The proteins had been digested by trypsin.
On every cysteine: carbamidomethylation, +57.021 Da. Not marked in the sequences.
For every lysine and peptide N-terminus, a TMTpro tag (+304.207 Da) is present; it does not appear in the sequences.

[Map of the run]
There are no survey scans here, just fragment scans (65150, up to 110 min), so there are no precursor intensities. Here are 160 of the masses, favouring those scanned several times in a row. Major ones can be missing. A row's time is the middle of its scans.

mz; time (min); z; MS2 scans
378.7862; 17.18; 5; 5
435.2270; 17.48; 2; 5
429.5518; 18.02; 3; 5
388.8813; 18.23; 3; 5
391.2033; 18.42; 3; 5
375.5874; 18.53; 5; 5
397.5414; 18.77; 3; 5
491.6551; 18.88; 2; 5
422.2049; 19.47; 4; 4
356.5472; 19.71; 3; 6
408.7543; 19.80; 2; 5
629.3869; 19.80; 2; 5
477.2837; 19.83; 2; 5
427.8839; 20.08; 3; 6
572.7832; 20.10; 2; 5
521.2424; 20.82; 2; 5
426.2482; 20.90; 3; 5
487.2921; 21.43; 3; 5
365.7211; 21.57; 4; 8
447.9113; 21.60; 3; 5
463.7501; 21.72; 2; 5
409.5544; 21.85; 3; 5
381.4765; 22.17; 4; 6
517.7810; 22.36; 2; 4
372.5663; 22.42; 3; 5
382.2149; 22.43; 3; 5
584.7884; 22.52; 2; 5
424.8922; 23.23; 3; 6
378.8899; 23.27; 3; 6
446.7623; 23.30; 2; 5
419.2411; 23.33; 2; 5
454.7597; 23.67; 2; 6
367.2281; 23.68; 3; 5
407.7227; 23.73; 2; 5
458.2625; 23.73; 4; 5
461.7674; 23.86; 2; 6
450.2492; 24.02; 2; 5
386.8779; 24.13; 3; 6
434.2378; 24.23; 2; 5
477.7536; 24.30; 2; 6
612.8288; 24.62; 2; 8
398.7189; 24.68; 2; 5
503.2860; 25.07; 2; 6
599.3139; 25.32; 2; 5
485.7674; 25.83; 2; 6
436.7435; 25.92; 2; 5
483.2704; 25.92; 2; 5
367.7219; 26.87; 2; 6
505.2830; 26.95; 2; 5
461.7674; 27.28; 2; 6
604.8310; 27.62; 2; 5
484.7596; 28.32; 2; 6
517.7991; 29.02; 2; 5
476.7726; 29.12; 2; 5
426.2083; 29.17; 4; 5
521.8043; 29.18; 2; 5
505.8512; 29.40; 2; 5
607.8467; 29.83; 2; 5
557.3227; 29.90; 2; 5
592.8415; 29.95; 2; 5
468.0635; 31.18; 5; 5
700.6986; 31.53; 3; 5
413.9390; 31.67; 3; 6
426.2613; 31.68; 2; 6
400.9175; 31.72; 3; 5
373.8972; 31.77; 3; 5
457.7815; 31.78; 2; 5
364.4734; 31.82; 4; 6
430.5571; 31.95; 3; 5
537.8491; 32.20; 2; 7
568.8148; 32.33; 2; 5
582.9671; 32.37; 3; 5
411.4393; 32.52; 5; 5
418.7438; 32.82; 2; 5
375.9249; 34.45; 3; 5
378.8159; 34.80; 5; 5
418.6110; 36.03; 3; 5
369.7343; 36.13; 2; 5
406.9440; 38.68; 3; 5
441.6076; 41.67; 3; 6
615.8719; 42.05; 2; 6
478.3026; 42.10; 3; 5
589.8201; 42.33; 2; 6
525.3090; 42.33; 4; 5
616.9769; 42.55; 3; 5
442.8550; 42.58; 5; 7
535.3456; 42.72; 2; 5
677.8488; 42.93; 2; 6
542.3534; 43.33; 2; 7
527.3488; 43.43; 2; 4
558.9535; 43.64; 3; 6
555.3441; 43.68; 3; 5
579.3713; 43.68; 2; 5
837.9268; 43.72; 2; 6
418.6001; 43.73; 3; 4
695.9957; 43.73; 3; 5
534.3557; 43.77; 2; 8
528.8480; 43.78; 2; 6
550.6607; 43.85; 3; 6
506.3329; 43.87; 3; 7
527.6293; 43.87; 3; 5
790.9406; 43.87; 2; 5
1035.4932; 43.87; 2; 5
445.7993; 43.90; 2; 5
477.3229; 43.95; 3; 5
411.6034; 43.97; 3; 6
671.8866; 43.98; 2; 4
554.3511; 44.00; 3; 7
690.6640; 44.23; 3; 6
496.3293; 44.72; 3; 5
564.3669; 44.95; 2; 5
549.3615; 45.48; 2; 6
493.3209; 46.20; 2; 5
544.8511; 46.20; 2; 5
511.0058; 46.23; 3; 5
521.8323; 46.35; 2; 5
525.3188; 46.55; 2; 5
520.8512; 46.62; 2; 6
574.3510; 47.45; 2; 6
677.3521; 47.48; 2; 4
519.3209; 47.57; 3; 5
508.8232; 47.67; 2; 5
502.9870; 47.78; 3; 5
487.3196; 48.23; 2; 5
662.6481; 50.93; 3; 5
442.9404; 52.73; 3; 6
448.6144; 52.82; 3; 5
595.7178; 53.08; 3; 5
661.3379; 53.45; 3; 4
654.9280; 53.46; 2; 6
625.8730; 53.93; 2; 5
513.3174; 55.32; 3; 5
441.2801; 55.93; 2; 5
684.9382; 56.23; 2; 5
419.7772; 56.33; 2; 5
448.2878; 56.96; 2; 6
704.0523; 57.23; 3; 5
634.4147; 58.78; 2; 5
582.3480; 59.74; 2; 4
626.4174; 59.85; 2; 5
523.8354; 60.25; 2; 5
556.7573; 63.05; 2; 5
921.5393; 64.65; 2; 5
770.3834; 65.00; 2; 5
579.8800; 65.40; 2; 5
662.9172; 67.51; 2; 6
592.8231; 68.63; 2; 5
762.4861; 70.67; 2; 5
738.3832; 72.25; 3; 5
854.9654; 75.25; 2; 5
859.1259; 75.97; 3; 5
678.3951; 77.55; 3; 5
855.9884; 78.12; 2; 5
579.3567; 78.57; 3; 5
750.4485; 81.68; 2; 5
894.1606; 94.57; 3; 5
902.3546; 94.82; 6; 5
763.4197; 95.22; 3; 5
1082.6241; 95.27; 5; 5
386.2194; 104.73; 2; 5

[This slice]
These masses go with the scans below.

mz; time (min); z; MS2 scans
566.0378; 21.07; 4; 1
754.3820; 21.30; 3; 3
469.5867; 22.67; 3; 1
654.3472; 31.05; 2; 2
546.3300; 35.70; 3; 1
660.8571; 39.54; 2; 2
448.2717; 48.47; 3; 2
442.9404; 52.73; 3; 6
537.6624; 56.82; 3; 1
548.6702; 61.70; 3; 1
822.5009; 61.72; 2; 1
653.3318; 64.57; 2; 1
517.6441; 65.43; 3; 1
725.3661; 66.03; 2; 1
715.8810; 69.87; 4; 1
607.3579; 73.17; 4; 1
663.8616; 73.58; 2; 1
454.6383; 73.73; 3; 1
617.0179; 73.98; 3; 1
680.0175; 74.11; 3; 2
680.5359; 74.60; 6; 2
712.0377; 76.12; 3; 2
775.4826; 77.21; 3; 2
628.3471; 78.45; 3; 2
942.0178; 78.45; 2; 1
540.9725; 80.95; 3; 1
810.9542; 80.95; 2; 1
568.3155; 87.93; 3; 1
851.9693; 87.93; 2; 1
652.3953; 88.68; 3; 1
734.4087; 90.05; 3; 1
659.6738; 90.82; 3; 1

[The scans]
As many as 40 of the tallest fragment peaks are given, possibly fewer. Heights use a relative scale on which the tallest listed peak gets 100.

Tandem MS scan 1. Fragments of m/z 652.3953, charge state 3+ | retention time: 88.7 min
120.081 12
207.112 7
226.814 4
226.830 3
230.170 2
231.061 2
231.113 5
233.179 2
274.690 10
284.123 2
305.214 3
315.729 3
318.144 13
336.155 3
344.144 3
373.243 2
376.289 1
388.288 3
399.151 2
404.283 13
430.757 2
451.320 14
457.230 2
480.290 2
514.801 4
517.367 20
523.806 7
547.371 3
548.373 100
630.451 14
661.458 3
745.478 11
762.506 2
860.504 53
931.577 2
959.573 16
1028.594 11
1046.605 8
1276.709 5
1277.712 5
Fragment ions: y2 548.37; b5 860.50; b2 517.37; b6 959.57; y1 451.32; b3 630.45; internal-SFT-H2O 318.14; b1 404.28; imm. F 120.08; b7-H2O 1028.59; b4 745.48; y2^2 274.69; b7 1046.61; b9-H2O isotope 1277.71; b9-H2O 1276.71; intact tag 305.21; internal-LDD 344.14; y3 661.46; internal-SFT 336.16; a6 931.58; internal-DD 231.06; y4-NH3^2 373.24; y4 762.51; internal-LLDD 457.23; a1 376.29
Proposed sequence: VLLDDVSFTIPK
Reliability: 99%

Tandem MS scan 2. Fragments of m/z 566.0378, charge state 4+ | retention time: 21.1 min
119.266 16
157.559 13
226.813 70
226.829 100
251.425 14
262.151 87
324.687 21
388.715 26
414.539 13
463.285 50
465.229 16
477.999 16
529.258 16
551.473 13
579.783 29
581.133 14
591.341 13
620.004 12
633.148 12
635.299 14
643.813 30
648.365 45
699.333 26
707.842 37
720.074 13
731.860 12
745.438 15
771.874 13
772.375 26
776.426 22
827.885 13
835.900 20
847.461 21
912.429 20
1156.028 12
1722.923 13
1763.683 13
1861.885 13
Fragment ions: y2 262.15; b2 463.29; b4 648.37; y13^2 707.84; y12^2 643.81; y11^2 579.78; y13-NH3^2 699.33; b6 776.43; b7 847.46; y17^2 835.90; y9-NH3 912.43; y10^2 529.26; y9^2 465.23; y12-NH3^2 635.30; y15^2 771.87; b3 591.34
Proposed sequence: SAQGAGAQQTQGGGQRPDSR
Reliability: 99%

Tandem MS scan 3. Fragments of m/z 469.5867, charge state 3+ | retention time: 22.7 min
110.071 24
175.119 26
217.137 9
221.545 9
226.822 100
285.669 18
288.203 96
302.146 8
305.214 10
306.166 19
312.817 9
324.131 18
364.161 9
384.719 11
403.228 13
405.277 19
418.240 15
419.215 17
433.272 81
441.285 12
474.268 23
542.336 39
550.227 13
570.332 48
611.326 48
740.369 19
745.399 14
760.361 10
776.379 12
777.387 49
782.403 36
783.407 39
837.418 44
Fragment ions: y2 288.20; b1 433.27; y5 611.33; b2 570.33; y7 837.42; a2 542.34; y1 175.12; imm. H 110.07; y4 474.27; y6 740.37; y5^2 306.17; a1 405.28; b2^2 285.67; internal-HAD 324.13; y7^2 419.22; y3 403.23; internal-PEHAD 550.23; intact tag 305.21; internal-HPE 364.16
Proposed sequence: QHPEHADLR
Reliability: 99%

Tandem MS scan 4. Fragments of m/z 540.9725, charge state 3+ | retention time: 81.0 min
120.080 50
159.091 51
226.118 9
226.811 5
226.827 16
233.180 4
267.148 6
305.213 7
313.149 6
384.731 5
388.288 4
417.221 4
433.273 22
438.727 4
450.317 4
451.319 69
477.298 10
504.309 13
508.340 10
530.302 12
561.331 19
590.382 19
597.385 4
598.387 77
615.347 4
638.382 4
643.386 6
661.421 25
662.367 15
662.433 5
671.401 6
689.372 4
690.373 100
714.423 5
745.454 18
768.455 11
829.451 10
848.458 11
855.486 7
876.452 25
Fragment ions: b4 690.37; y2 598.39; y1 451.32; imm. W 159.09; imm. F 120.08; b5 876.45; b1 433.27; b3 561.33; y3 745.45; b2 504.31; a5 848.46; intact tag 305.21
Proposed sequence: QAGEWFFK
Reliability: 99%

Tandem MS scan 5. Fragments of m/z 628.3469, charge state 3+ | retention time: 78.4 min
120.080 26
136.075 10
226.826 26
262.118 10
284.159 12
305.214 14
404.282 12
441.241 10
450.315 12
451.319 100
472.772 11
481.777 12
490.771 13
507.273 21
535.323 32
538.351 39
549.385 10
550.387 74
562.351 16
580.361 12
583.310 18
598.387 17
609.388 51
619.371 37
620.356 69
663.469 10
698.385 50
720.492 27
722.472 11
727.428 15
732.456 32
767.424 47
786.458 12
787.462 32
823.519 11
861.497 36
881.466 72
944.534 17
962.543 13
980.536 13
Fragment ions: y1 451.32; b3 698.39; b2 535.32; imm. F 120.08; y2 598.39; y3 727.43; intact tag 305.21; b1 404.28; imm. Y 136.08
Proposed sequence: VMYPPYTEFK
Reliability: 99%
Probably mixed in: SDLFNVNAGIVK (3+, m/z 629.04): b2 507.27; y2 550.39; b3 620.36; y3 663.47; y4 720.49; b4 767.42; b5 881.47; b6 980.54

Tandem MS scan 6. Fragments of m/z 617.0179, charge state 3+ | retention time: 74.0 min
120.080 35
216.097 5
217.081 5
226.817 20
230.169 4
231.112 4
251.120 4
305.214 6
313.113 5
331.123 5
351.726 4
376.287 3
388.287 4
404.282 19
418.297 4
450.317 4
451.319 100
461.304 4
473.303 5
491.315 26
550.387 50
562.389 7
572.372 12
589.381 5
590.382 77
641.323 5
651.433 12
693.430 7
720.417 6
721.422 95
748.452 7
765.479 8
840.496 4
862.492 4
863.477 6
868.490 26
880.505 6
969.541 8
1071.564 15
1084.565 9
Fragment ions: y1 451.32; b4 721.42; b3 590.38; y2 550.39; imm. F 120.08; b2 491.32; b5 868.49; b1 404.28; y3 651.43; b3-H2O 572.37; b7 1084.57; y4 765.48; b6 969.54; a3 562.39; a4 693.43; y4-NH3 748.45; intact tag 305.21; y5-NH3 863.48; y5 880.51; b2-H2O 473.30; internal-TDN 331.12; internal-TD 217.08; internal-NT 216.10; internal-TDN-H2O 313.11; a5 840.50; y5-H2O 862.49; a1 376.29
Proposed sequence: VSVMFTDNTVK
Reliability: 99%

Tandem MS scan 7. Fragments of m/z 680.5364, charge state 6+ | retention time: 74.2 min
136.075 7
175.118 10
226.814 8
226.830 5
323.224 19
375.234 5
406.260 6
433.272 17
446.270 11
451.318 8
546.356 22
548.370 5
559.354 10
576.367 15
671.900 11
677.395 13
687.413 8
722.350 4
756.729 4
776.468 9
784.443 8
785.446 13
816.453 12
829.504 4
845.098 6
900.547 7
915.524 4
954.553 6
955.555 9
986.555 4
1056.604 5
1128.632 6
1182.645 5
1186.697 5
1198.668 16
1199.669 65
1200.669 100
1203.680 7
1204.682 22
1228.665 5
Fragment ions: no assignments
Proposed sequence: unidentified

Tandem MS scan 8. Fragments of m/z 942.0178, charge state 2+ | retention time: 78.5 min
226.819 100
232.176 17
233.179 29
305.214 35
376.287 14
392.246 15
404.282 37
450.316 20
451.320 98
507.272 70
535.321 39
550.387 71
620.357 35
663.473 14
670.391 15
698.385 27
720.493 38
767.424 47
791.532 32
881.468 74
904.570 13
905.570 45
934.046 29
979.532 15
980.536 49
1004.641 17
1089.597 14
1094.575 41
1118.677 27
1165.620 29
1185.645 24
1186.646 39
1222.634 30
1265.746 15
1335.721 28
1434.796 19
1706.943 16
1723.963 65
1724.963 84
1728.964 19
Same neutral mass as scan 5, in a different charge state and at about the same time. The peaks in common include that scan's b1, b2, b3 and y1.
Fragment ions: y1 451.32; b2 535.32; b1 404.28; intact tag 305.21; b3 698.39; y7 1185.65; a3 670.39; a1 376.29
Proposed sequence: VMYPPYTEFK
Reliability: 90%

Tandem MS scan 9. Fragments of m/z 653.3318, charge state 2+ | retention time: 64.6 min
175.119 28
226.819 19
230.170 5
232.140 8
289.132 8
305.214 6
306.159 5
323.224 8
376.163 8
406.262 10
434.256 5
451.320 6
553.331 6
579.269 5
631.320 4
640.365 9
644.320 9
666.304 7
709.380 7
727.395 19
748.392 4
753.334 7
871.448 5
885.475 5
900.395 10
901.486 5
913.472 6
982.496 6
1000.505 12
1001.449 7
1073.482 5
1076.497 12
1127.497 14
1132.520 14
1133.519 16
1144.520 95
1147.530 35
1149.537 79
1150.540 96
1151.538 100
Fragment ions: y1 175.12; b4 727.40; b6 1000.51; b1 406.26; y7 900.40; b3 640.37; y3-NH3 376.16; y2-NH3 289.13; y6 753.33; b4-H2O 709.38; y5 666.30; b6-H2O 982.50; b5 913.47; intact tag 305.21; b2 553.33; y2 306.16; a5 885.48; y4 579.27
Proposed sequence: TFSSWSMR
Reliability: 99%

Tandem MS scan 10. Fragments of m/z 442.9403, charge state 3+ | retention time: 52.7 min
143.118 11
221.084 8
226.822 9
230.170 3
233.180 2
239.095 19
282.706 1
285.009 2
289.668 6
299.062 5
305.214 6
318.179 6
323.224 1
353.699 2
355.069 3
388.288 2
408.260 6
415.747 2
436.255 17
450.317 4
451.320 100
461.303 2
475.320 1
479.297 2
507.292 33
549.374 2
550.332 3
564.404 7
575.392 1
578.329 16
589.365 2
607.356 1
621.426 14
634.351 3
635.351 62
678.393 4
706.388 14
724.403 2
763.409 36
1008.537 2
Fragment ions: y1 451.32; b4 635.35; b6 763.41; b2 507.29; b1 436.26; b3 578.33; y3 621.43; b5 706.39; y2 564.40; a1 408.26; intact tag 305.21; a5 678.39; a3 550.33; a2 479.30; a4 607.36; y2^2 282.71
Proposed sequence: MAAGAGIK
Reliability: 99%

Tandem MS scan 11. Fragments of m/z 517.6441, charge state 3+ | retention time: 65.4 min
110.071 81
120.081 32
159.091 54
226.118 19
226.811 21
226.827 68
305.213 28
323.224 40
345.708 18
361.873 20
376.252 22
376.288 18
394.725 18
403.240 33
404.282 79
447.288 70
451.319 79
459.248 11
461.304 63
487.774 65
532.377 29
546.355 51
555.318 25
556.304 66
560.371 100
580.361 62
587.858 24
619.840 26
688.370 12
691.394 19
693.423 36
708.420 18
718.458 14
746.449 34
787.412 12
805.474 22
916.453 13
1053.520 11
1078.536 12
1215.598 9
Fragment ions: b3 560.37; b1 404.28; y1 451.32; b2 461.30; y2 580.36; imm. W 159.09; b4 746.45; y4^2 403.24; a3 532.38; intact tag 305.21; y4 805.47; internal-PQ 226.12; y3-NH3 691.39; y3-H2O^2 345.71; a1 376.29; y4-NH3^2 394.73; y3 708.42; a4 718.46
Proposed sequence: VGVWPQEK
Reliability: 99%

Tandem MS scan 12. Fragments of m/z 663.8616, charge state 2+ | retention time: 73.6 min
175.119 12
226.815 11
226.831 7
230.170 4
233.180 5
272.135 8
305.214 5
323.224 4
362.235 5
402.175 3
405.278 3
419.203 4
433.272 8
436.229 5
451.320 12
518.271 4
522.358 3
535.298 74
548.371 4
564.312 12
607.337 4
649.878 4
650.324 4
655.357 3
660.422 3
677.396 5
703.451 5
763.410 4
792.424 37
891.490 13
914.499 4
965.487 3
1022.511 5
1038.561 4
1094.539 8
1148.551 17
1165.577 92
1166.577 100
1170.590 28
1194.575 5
Fragment ions: y4 535.30; b5 792.42; b6 891.49; b3 564.31; y1 175.12; y2-NH3 272.14; b2 433.27; intact tag 305.21; b4 677.40; b1 362.24; y3 436.23; y6 763.41; y5 650.32; b7 1038.56; y4-NH3 518.27; y3-NH3 419.20; y8 965.49; a2 405.28
Proposed sequence: GAMLDVFNR
Reliability: 99%

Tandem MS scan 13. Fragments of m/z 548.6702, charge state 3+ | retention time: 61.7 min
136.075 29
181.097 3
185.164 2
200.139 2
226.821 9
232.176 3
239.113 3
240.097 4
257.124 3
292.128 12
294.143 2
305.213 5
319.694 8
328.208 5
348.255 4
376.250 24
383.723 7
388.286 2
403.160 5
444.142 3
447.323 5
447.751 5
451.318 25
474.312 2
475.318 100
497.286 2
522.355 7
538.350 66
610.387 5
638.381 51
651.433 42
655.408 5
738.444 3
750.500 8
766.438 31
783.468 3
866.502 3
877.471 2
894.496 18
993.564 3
Fragment ions: b2 475.32; y2 538.35; b3 638.38; y3 651.43; b4 766.44; imm. Y 136.08; y1 451.32; b1 376.25; b5 894.50; internal-YQ 292.13; y4 750.50; intact tag 305.21; a2 447.32; a3 610.39; a1 348.26; a4 738.44; b6 993.56; a5 866.50; internal-QQ 257.12; b5-NH3 877.47
Proposed sequence: AVYQQVISK
Reliability: 99%

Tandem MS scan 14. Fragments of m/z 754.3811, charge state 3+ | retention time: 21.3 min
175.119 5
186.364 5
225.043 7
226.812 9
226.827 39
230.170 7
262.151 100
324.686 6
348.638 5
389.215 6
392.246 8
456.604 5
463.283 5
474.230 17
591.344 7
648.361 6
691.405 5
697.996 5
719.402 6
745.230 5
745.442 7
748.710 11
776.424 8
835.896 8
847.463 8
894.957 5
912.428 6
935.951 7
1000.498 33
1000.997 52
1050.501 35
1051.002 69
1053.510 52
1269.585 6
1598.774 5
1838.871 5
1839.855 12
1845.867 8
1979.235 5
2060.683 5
The same neutral mass as scan 2, in a different charge state and at about the same time. Shared peaks include that scan's b2, b3, b4, b6, b7, y2 and y17^2.
Fragment ions: y2 262.15; b18^2 isotope 1001.00; b18^2 1000.50; y4 474.23; parent-NH3^3 748.71; b6 776.42; b7 847.46; y17^2 835.90; b1 392.25; b3 591.34; b4 648.36; y9-NH3 912.43; b5 719.40; y12-NH3 1269.59; y1 175.12; a5 691.41; b2 463.28
Proposed sequence: SAQGAGAQQTQGGGQRPDSR
Reliability: 99%

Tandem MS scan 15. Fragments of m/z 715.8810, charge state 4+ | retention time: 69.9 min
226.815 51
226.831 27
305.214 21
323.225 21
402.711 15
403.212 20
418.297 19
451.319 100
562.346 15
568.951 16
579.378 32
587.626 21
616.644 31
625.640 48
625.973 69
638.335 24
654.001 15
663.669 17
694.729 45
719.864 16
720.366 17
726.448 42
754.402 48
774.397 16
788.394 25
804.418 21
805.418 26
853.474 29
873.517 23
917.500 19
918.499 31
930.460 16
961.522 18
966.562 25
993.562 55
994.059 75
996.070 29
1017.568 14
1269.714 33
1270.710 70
Fragment ions: y1 451.32; b14^3 isotope 625.97; b4 754.40; b14^3 625.64; y3 726.45; y2 579.38; b5 853.47; b6 966.56; b11^2 788.39; b9^2 638.34; y4 873.52; b13^3 587.63; intact tag 305.21; b10^2 isotope 720.37; b10^2 719.86; y2-NH3 562.35
Proposed sequence: YSAQVLHGDYHQGNLFFQK
Reliability: 99%

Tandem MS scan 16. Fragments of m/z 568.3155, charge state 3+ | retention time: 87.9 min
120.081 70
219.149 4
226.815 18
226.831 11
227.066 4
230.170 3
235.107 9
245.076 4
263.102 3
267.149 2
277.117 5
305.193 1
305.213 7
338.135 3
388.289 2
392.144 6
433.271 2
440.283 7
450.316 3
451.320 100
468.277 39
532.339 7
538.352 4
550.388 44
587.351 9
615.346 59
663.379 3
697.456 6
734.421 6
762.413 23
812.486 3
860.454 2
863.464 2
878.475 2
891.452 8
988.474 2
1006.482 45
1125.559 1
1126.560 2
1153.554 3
Fragment ions: y1 451.32; imm. F 120.08; b2 615.35; b5 1006.48; y2 550.39; b1 468.28; b3 762.41; a2 587.35; internal-DF-CO 235.11; b4 891.45; a1 440.28; intact tag 305.21; y3 697.46; a3 734.42; internal-FED 392.14; internal-FE 277.12; internal-ED-H2O 227.07; internal-ED 245.08; internal-DF 263.10; y4 812.49; b6 1153.55; b5-H2O 988.47; a4 863.46; a6 1125.56
Proposed sequence: YFFEDFVK
Reliability: 99%

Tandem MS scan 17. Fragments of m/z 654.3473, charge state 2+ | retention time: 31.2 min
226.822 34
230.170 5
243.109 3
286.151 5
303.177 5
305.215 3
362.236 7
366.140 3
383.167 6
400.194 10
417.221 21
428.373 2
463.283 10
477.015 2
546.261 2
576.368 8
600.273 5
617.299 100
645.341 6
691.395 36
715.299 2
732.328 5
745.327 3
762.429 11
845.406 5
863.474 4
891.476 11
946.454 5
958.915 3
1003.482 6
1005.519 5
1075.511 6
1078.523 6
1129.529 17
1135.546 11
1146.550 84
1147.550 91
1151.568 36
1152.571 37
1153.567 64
Fragment ions: y5 617.30; b4 691.40; y3 417.22; b6 891.48; b5 762.43; b2 463.28; y3-NH3 400.19; b3 576.37; b1 362.24; parent-H2O^2 645.34; y5-NH3 600.27; y6 732.33; y8 946.45; y7 845.41; y2-NH3 286.15; b7 1005.52; y2 303.18; a6 863.47; intact tag 305.22; y4 546.26; y6-NH3 715.30
Proposed sequence: GTIDAENQR
Reliability: 99%

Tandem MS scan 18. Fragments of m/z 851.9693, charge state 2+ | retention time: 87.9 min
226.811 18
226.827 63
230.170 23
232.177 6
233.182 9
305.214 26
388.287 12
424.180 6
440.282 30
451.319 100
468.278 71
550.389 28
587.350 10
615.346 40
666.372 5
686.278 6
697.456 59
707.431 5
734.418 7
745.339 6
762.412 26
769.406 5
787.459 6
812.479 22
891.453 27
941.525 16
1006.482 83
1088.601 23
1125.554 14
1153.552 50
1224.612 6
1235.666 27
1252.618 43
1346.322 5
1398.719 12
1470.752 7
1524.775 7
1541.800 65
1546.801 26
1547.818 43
The same neutral mass as scan 16, at another charge and at about the same time. The peaks in common include that scan's b3, b4, b5, b6, y1, y2, y3 and y4.
Fragment ions: y1 451.32; b5 1006.48; b1 468.28; y3 697.46; b6 1153.55; b7 1252.62; b2 615.35; a1 440.28; y2 550.39; y7 1235.67; b4 891.45; intact tag 305.21; b3 762.41; y6 1088.60; y4 812.48; y5 941.53; a6 1125.55; a2 587.35; a3 734.42
Proposed sequence: YFFEDFVK
Reliability: 99%

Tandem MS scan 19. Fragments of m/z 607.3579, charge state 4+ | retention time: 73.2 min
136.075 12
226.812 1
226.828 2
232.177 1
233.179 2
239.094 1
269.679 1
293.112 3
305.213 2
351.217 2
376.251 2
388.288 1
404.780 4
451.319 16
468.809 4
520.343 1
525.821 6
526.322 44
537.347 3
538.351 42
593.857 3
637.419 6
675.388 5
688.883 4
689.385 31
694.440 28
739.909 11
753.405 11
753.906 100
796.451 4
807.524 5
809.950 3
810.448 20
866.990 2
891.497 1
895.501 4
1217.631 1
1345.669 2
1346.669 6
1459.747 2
Fragment ions: b7^2 753.91; b4^2 526.32; y2 538.35; b6^2 689.39; y4 694.44; b8^2 810.45; y1 451.32; imm. Y 136.08; y3 637.42; y5 807.52; b2^2 404.78; b3^2 468.81; b10^2 895.50; internal-YE 293.11; intact tag 305.21; b9^2 866.99; b1 376.25; y2^2 269.68; y2-H2O 520.34
Proposed sequence: AKQDYYEILGVSK
Reliability: 99%

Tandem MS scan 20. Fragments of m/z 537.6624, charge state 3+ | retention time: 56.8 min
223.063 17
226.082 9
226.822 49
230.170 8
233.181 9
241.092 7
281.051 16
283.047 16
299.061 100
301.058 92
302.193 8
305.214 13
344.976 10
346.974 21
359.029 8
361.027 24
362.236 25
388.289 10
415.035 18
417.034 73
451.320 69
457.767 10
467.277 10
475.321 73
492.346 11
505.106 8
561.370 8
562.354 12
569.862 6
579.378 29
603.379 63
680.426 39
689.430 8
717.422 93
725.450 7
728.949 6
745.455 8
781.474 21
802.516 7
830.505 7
Fragment ions: b4 717.42; b2 475.32; y1 451.32; b3 603.38; y3 680.43; y2 579.38; b1 362.24; y4 781.47; intact tag 305.21; y2-NH3 562.35; a4 689.43; y2-H2O 561.37; b5 830.51; a5 802.52
Proposed sequence: GLQNLTTQK
Reliability: 99%

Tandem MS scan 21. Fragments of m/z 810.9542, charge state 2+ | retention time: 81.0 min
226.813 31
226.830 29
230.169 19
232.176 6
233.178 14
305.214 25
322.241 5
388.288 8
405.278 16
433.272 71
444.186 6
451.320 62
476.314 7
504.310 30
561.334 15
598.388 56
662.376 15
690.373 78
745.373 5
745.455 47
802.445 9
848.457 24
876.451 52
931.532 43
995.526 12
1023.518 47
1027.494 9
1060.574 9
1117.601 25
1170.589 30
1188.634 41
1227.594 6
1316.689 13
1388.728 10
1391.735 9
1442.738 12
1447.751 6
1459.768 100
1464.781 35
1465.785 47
The same neutral mass as scan 4, at another charge and at about the same time. The peaks in common include that scan's b1, b2, b3, b4, b5, y1, y2 and y3.
Fragment ions: b4 690.37; b1 433.27; y1 451.32; y2 598.39; b5 876.45; b6 1023.52; y3 745.46; y4 931.53; y7 1188.63; b2 504.31; b7 1170.59; intact tag 305.21; y6 1117.60; a5 848.46; a1 405.28; a4 662.38; b3 561.33; a6 995.53; parent-NH3^2 802.45; y5 1060.57; a2 476.31; internal-AGEW 444.19
Proposed sequence: QAGEWFFK
Reliability: 99%

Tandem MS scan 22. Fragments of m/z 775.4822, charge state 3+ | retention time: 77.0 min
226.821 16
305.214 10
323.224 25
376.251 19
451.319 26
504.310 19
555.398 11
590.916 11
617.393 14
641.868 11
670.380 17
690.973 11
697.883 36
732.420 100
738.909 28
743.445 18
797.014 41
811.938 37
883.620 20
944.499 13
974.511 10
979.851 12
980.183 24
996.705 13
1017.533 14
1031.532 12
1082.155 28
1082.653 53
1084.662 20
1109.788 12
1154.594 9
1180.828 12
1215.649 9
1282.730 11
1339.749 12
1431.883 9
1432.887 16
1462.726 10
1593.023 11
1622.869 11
Fragment ions: b4 732.42; y9^2 797.01; y1 451.32; y2 883.62; b1 376.25; b2 504.31; b3 617.39; b6 944.50; y3 996.71; y5 1180.83; y4 1109.79; b7 1031.53; y4^2 555.40; y9 1593.02; y5^2 590.92; y7^2 690.97; intact tag 305.21; b9 1215.65
Proposed sequence: AQLDPDSIALLKK
Reliability: 99%

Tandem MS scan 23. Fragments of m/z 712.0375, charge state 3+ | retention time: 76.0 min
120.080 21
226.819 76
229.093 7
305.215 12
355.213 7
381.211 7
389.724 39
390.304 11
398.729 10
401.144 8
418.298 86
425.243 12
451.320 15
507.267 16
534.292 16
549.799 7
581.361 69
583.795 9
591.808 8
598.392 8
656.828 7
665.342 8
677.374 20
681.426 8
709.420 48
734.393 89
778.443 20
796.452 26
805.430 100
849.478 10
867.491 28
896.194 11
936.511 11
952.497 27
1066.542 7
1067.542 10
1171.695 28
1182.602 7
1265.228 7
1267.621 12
Fragment ions: y8 805.43; y7 734.39; b1 418.30; b2 581.36; b3 709.42; b5 867.49; y9 952.50; b4 796.45; imm. F 120.08; y6 677.37; b4-H2O 778.44; y4 507.27; y12 1267.62; intact tag 305.22; a1 390.30; b6-H2O 936.51; b5-H2O 849.48; a3 681.43; b8 1182.60; internal-NN 229.09; y10 1066.54
Proposed sequence: LYQSASNNFAGGLNFAR
Reliability: 99%

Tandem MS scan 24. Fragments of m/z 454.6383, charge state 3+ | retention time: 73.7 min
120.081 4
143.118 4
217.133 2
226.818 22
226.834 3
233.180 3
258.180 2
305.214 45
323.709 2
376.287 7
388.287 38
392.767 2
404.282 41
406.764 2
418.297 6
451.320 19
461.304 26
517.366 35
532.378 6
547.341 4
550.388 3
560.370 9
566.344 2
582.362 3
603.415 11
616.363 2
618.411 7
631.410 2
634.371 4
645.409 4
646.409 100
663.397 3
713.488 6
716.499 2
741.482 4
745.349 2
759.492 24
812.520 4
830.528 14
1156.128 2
Fragment ions: intact tag 305.21; y1 451.32; y5-NH3 830.53; b1 418.30; y2-H2O 532.38; b5 812.52; y2 550.39
Proposed sequence: LPSIPVK
Reliability: 20%
Other candidates: LPSLPVK (20%)
The sequence fits with Ile and with Leu.

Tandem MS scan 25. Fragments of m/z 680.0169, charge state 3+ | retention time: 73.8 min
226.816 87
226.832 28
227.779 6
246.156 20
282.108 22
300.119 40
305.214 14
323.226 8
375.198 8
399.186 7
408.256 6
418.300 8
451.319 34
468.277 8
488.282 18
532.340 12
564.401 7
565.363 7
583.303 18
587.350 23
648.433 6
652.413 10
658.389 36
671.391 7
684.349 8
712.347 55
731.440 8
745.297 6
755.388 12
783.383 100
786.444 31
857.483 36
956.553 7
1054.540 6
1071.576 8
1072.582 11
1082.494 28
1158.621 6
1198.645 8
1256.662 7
Fragment ions: b4 783.38; b3 712.35; internal-PSN(+0.98) 300.12; y8 857.48; y6 658.39; y7 786.44; b7 1082.49; y5 587.35; internal-PSN(+0.98)-H2O 282.11; y2 246.16; y4 488.28; b2 583.30; intact tag 305.21; a4 755.39; y10 1071.58; y3 375.20; b1 468.28; a3 684.35; y9 956.55; internal-PSN(+0.98)V 399.19
Proposed sequence: YDEAPSN(+0.98)VAQAVIEAR
Reliability: 99%

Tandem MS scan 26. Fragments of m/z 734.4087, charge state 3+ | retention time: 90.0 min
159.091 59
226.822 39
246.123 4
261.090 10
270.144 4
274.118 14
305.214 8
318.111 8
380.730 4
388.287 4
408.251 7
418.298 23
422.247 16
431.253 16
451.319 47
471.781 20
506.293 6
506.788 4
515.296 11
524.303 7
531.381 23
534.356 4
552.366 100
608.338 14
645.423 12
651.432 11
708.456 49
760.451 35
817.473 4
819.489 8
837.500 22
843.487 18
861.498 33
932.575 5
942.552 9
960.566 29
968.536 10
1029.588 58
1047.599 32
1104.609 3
Fragment ions: y2 552.37; imm. W 159.09; b7-H2O 1029.59; y4 708.46; y1 451.32; b4 760.45; b5 861.50; b7 1047.60; b6 960.57; b2 531.38; b1 418.30; y5 837.50; b5-H2O 843.49; internal-SW 274.12; b3 645.42; y3 651.43; internal-ME 261.09; y6 968.54; b6-H2O 942.55; intact tag 305.21; internal-MEG 318.11; y5-H2O 819.49; a6 932.58; y2-H2O 534.36; internal-SW-CO 246.12
Proposed sequence: LINDTVSWMEGVTK
Reliability: 99%

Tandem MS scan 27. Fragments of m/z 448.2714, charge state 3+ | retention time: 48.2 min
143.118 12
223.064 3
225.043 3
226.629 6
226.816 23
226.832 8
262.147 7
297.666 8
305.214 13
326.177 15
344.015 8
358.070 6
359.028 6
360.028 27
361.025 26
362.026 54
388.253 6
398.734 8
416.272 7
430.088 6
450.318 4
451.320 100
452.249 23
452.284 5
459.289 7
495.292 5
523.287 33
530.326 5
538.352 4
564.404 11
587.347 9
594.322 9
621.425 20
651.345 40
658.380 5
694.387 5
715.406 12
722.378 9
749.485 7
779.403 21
Compared with scan 10, the neutral mass is about 15.99 Da heavier. The peaks in common include that scan's y1, y2 and y3. Shifted by that mass: scan 10's b1 to 452.25, b2 to 523.29, b3 to 594.32, b4 to 651.35, b5 to 722.38.
Fragment ions: y1 451.32; b4 651.35; b2 523.29; b1 452.25; b6 779.40; y3 621.43; intact tag 305.21; b6-CH4SO 715.41; y2 564.40; b3 594.32; b5 722.38; b4-CH4SO 587.35; b2-CH4SO 459.29; y5 749.49; b3-CH4SO 530.33; b5-CH4SO 658.38; a5 694.39; a2 495.29
Proposed sequence: M(+15.99)AAGAGIK
Reliability: 99%

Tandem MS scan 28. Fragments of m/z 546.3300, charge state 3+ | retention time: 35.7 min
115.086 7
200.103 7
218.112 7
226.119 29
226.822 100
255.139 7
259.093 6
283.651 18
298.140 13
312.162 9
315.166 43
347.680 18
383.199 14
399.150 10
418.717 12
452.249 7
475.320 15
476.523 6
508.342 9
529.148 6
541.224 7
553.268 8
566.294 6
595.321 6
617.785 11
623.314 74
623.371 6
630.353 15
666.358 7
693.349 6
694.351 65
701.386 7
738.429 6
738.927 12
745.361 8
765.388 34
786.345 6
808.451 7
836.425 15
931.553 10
Fragment ions: no assignments
Proposed sequence: no peptide assigned
Seems to contain ions of: M(+15.99)GGGAAAGTEEAPQA (3+, m/z 546.60): y2 218.11; y3 315.17; b3 566.29; b4 623.31; b5 694.35; b6 765.39; b7 836.43

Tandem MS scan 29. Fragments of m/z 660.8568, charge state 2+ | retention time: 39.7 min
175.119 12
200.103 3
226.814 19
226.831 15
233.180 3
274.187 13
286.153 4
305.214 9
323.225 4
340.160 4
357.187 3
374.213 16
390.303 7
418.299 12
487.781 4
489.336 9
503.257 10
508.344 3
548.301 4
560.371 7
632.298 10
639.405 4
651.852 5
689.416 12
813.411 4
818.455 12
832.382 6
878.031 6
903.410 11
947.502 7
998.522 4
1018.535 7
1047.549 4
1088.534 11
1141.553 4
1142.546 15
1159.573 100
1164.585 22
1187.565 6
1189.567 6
Fragment ions: y3 374.21; y1 175.12; b1 418.30; b4 689.42; b5 818.46; y8 903.41; y5 632.30; y4 503.26; intact tag 305.21; b2 489.34; b6 947.50; a1 390.30; b3 560.37; b7 1018.54; y7 832.38; parent-H2O^2 651.85; y2-NH3 286.15; y3-NH3 357.19
Proposed sequence: LAAEEQ(+0.98)AQR
Reliability: 99%

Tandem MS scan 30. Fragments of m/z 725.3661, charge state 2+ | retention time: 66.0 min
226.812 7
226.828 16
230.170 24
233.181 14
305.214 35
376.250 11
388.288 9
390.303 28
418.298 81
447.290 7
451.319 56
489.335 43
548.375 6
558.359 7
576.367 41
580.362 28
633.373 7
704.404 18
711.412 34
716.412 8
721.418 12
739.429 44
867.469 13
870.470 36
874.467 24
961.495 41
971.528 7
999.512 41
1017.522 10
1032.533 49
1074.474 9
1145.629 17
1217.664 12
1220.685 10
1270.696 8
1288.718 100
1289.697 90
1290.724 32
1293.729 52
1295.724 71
Fragment ions: intact tag 305.21; b4 704.40; b5 867.47; b1 376.25; y8 1074.47; b2 447.29; b3 633.37
Proposed sequence: AAWAYYNMR
Reliability: 90%
Probably mixed in: LASYMEK (2+, m/z 725.42): y1 451.32; b2 489.34; b3 576.37; y2 580.36; b4 739.43; b5 870.47; y4 874.47; y5 961.50; b6 999.51; y6 1032.53

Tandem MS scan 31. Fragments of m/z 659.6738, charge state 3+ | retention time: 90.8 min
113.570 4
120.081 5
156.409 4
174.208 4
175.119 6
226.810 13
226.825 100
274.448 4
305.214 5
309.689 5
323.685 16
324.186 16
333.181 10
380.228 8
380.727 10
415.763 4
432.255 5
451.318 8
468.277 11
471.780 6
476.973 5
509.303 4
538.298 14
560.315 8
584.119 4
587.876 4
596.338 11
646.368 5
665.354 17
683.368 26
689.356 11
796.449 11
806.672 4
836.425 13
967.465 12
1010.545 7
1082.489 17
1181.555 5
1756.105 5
Fragment ions: b3 683.37; b3-H2O 665.35; y9 1082.49; y7 836.43; y8 967.47; b1 468.28; b2 596.34; y6 689.36; b4 796.45; y5 560.32; b6 1010.55; y1 175.12; y4 432.26; imm. F 120.08; intact tag 305.21; y10 1181.56
Proposed sequence: YQSLVDMFEQSVAR
Reliability: 99%

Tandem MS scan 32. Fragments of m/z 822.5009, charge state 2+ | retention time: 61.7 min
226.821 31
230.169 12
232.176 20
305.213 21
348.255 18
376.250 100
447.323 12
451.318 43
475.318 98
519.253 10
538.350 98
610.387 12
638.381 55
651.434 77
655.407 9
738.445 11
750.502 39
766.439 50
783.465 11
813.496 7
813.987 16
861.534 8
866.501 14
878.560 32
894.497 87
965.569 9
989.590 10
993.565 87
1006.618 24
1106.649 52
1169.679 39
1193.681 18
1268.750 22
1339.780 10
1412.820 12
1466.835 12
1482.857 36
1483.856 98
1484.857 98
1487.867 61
The same neutral mass as scan 13, in a different charge state and at about the same time. Recurring here: scan 13's b3, b4, b5, b6, y1, y2, y3 and y4.
Fragment ions: b1 376.25; y2 538.35; b2 475.32; b5 894.50; b6 993.57; y3 651.43; b3 638.38; b7 1106.65; b4 766.44; y1 451.32; y4 750.50; y7 1169.68; y5 878.56; y6 1006.62; y8 1268.75; intact tag 305.21; a1 348.26; b8 1193.68; parent-NH3^2 813.99; a5 866.50; a2 447.32; a3 610.39; a4 738.45; y6-NH3 989.59; internal-VYQQ 519.25; a6 965.57; y5-NH3 861.53; parent-H2O^2 813.50
Proposed sequence: AVYQQVISK
Reliability: 99%

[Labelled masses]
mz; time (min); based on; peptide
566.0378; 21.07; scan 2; SAQGAGAQQTQGGGQRPDSR
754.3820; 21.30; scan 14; SAQGAGAQQTQGGGQRPDSR
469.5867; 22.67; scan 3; QHPEHADLR
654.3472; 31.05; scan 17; GTIDAENQR
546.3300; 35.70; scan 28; unlabelled
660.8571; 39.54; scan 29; LAAEEQ(+0.98)AQR
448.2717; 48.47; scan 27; M(+15.99)AAGAGIK
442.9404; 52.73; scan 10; MAAGAGIK
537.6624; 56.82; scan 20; GLQNLTTQK
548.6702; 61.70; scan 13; AVYQQVISK
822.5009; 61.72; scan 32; AVYQQVISK
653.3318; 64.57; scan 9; TFSSWSMR
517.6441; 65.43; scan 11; VGVWPQEK
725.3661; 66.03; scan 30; AAWAYYNMR
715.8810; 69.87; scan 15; YSAQVLHGDYHQGNLFFQK
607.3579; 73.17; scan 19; AKQDYYEILGVSK
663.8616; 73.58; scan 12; GAMLDVFNR
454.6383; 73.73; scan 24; LPSIPVK (only a guess)
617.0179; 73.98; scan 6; VSVMFTDNTVK
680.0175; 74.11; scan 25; YDEAPSN(+0.98)VAQAVIEAR
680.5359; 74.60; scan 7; unlabelled
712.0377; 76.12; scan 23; LYQSASNNFAGGLNFAR
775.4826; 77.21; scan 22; AQLDPDSIALLKK
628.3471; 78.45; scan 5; VMYPPYTEFK
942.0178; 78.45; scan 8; VMYPPYTEFK
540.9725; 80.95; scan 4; QAGEWFFK
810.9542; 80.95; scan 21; QAGEWFFK
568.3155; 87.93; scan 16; YFFEDFVK
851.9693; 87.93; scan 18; YFFEDFVK
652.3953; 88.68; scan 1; VLLDDVSFTIPK
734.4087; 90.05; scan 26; LINDTVSWMEGVTK
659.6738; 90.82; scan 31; YQSLVDMFEQSVAR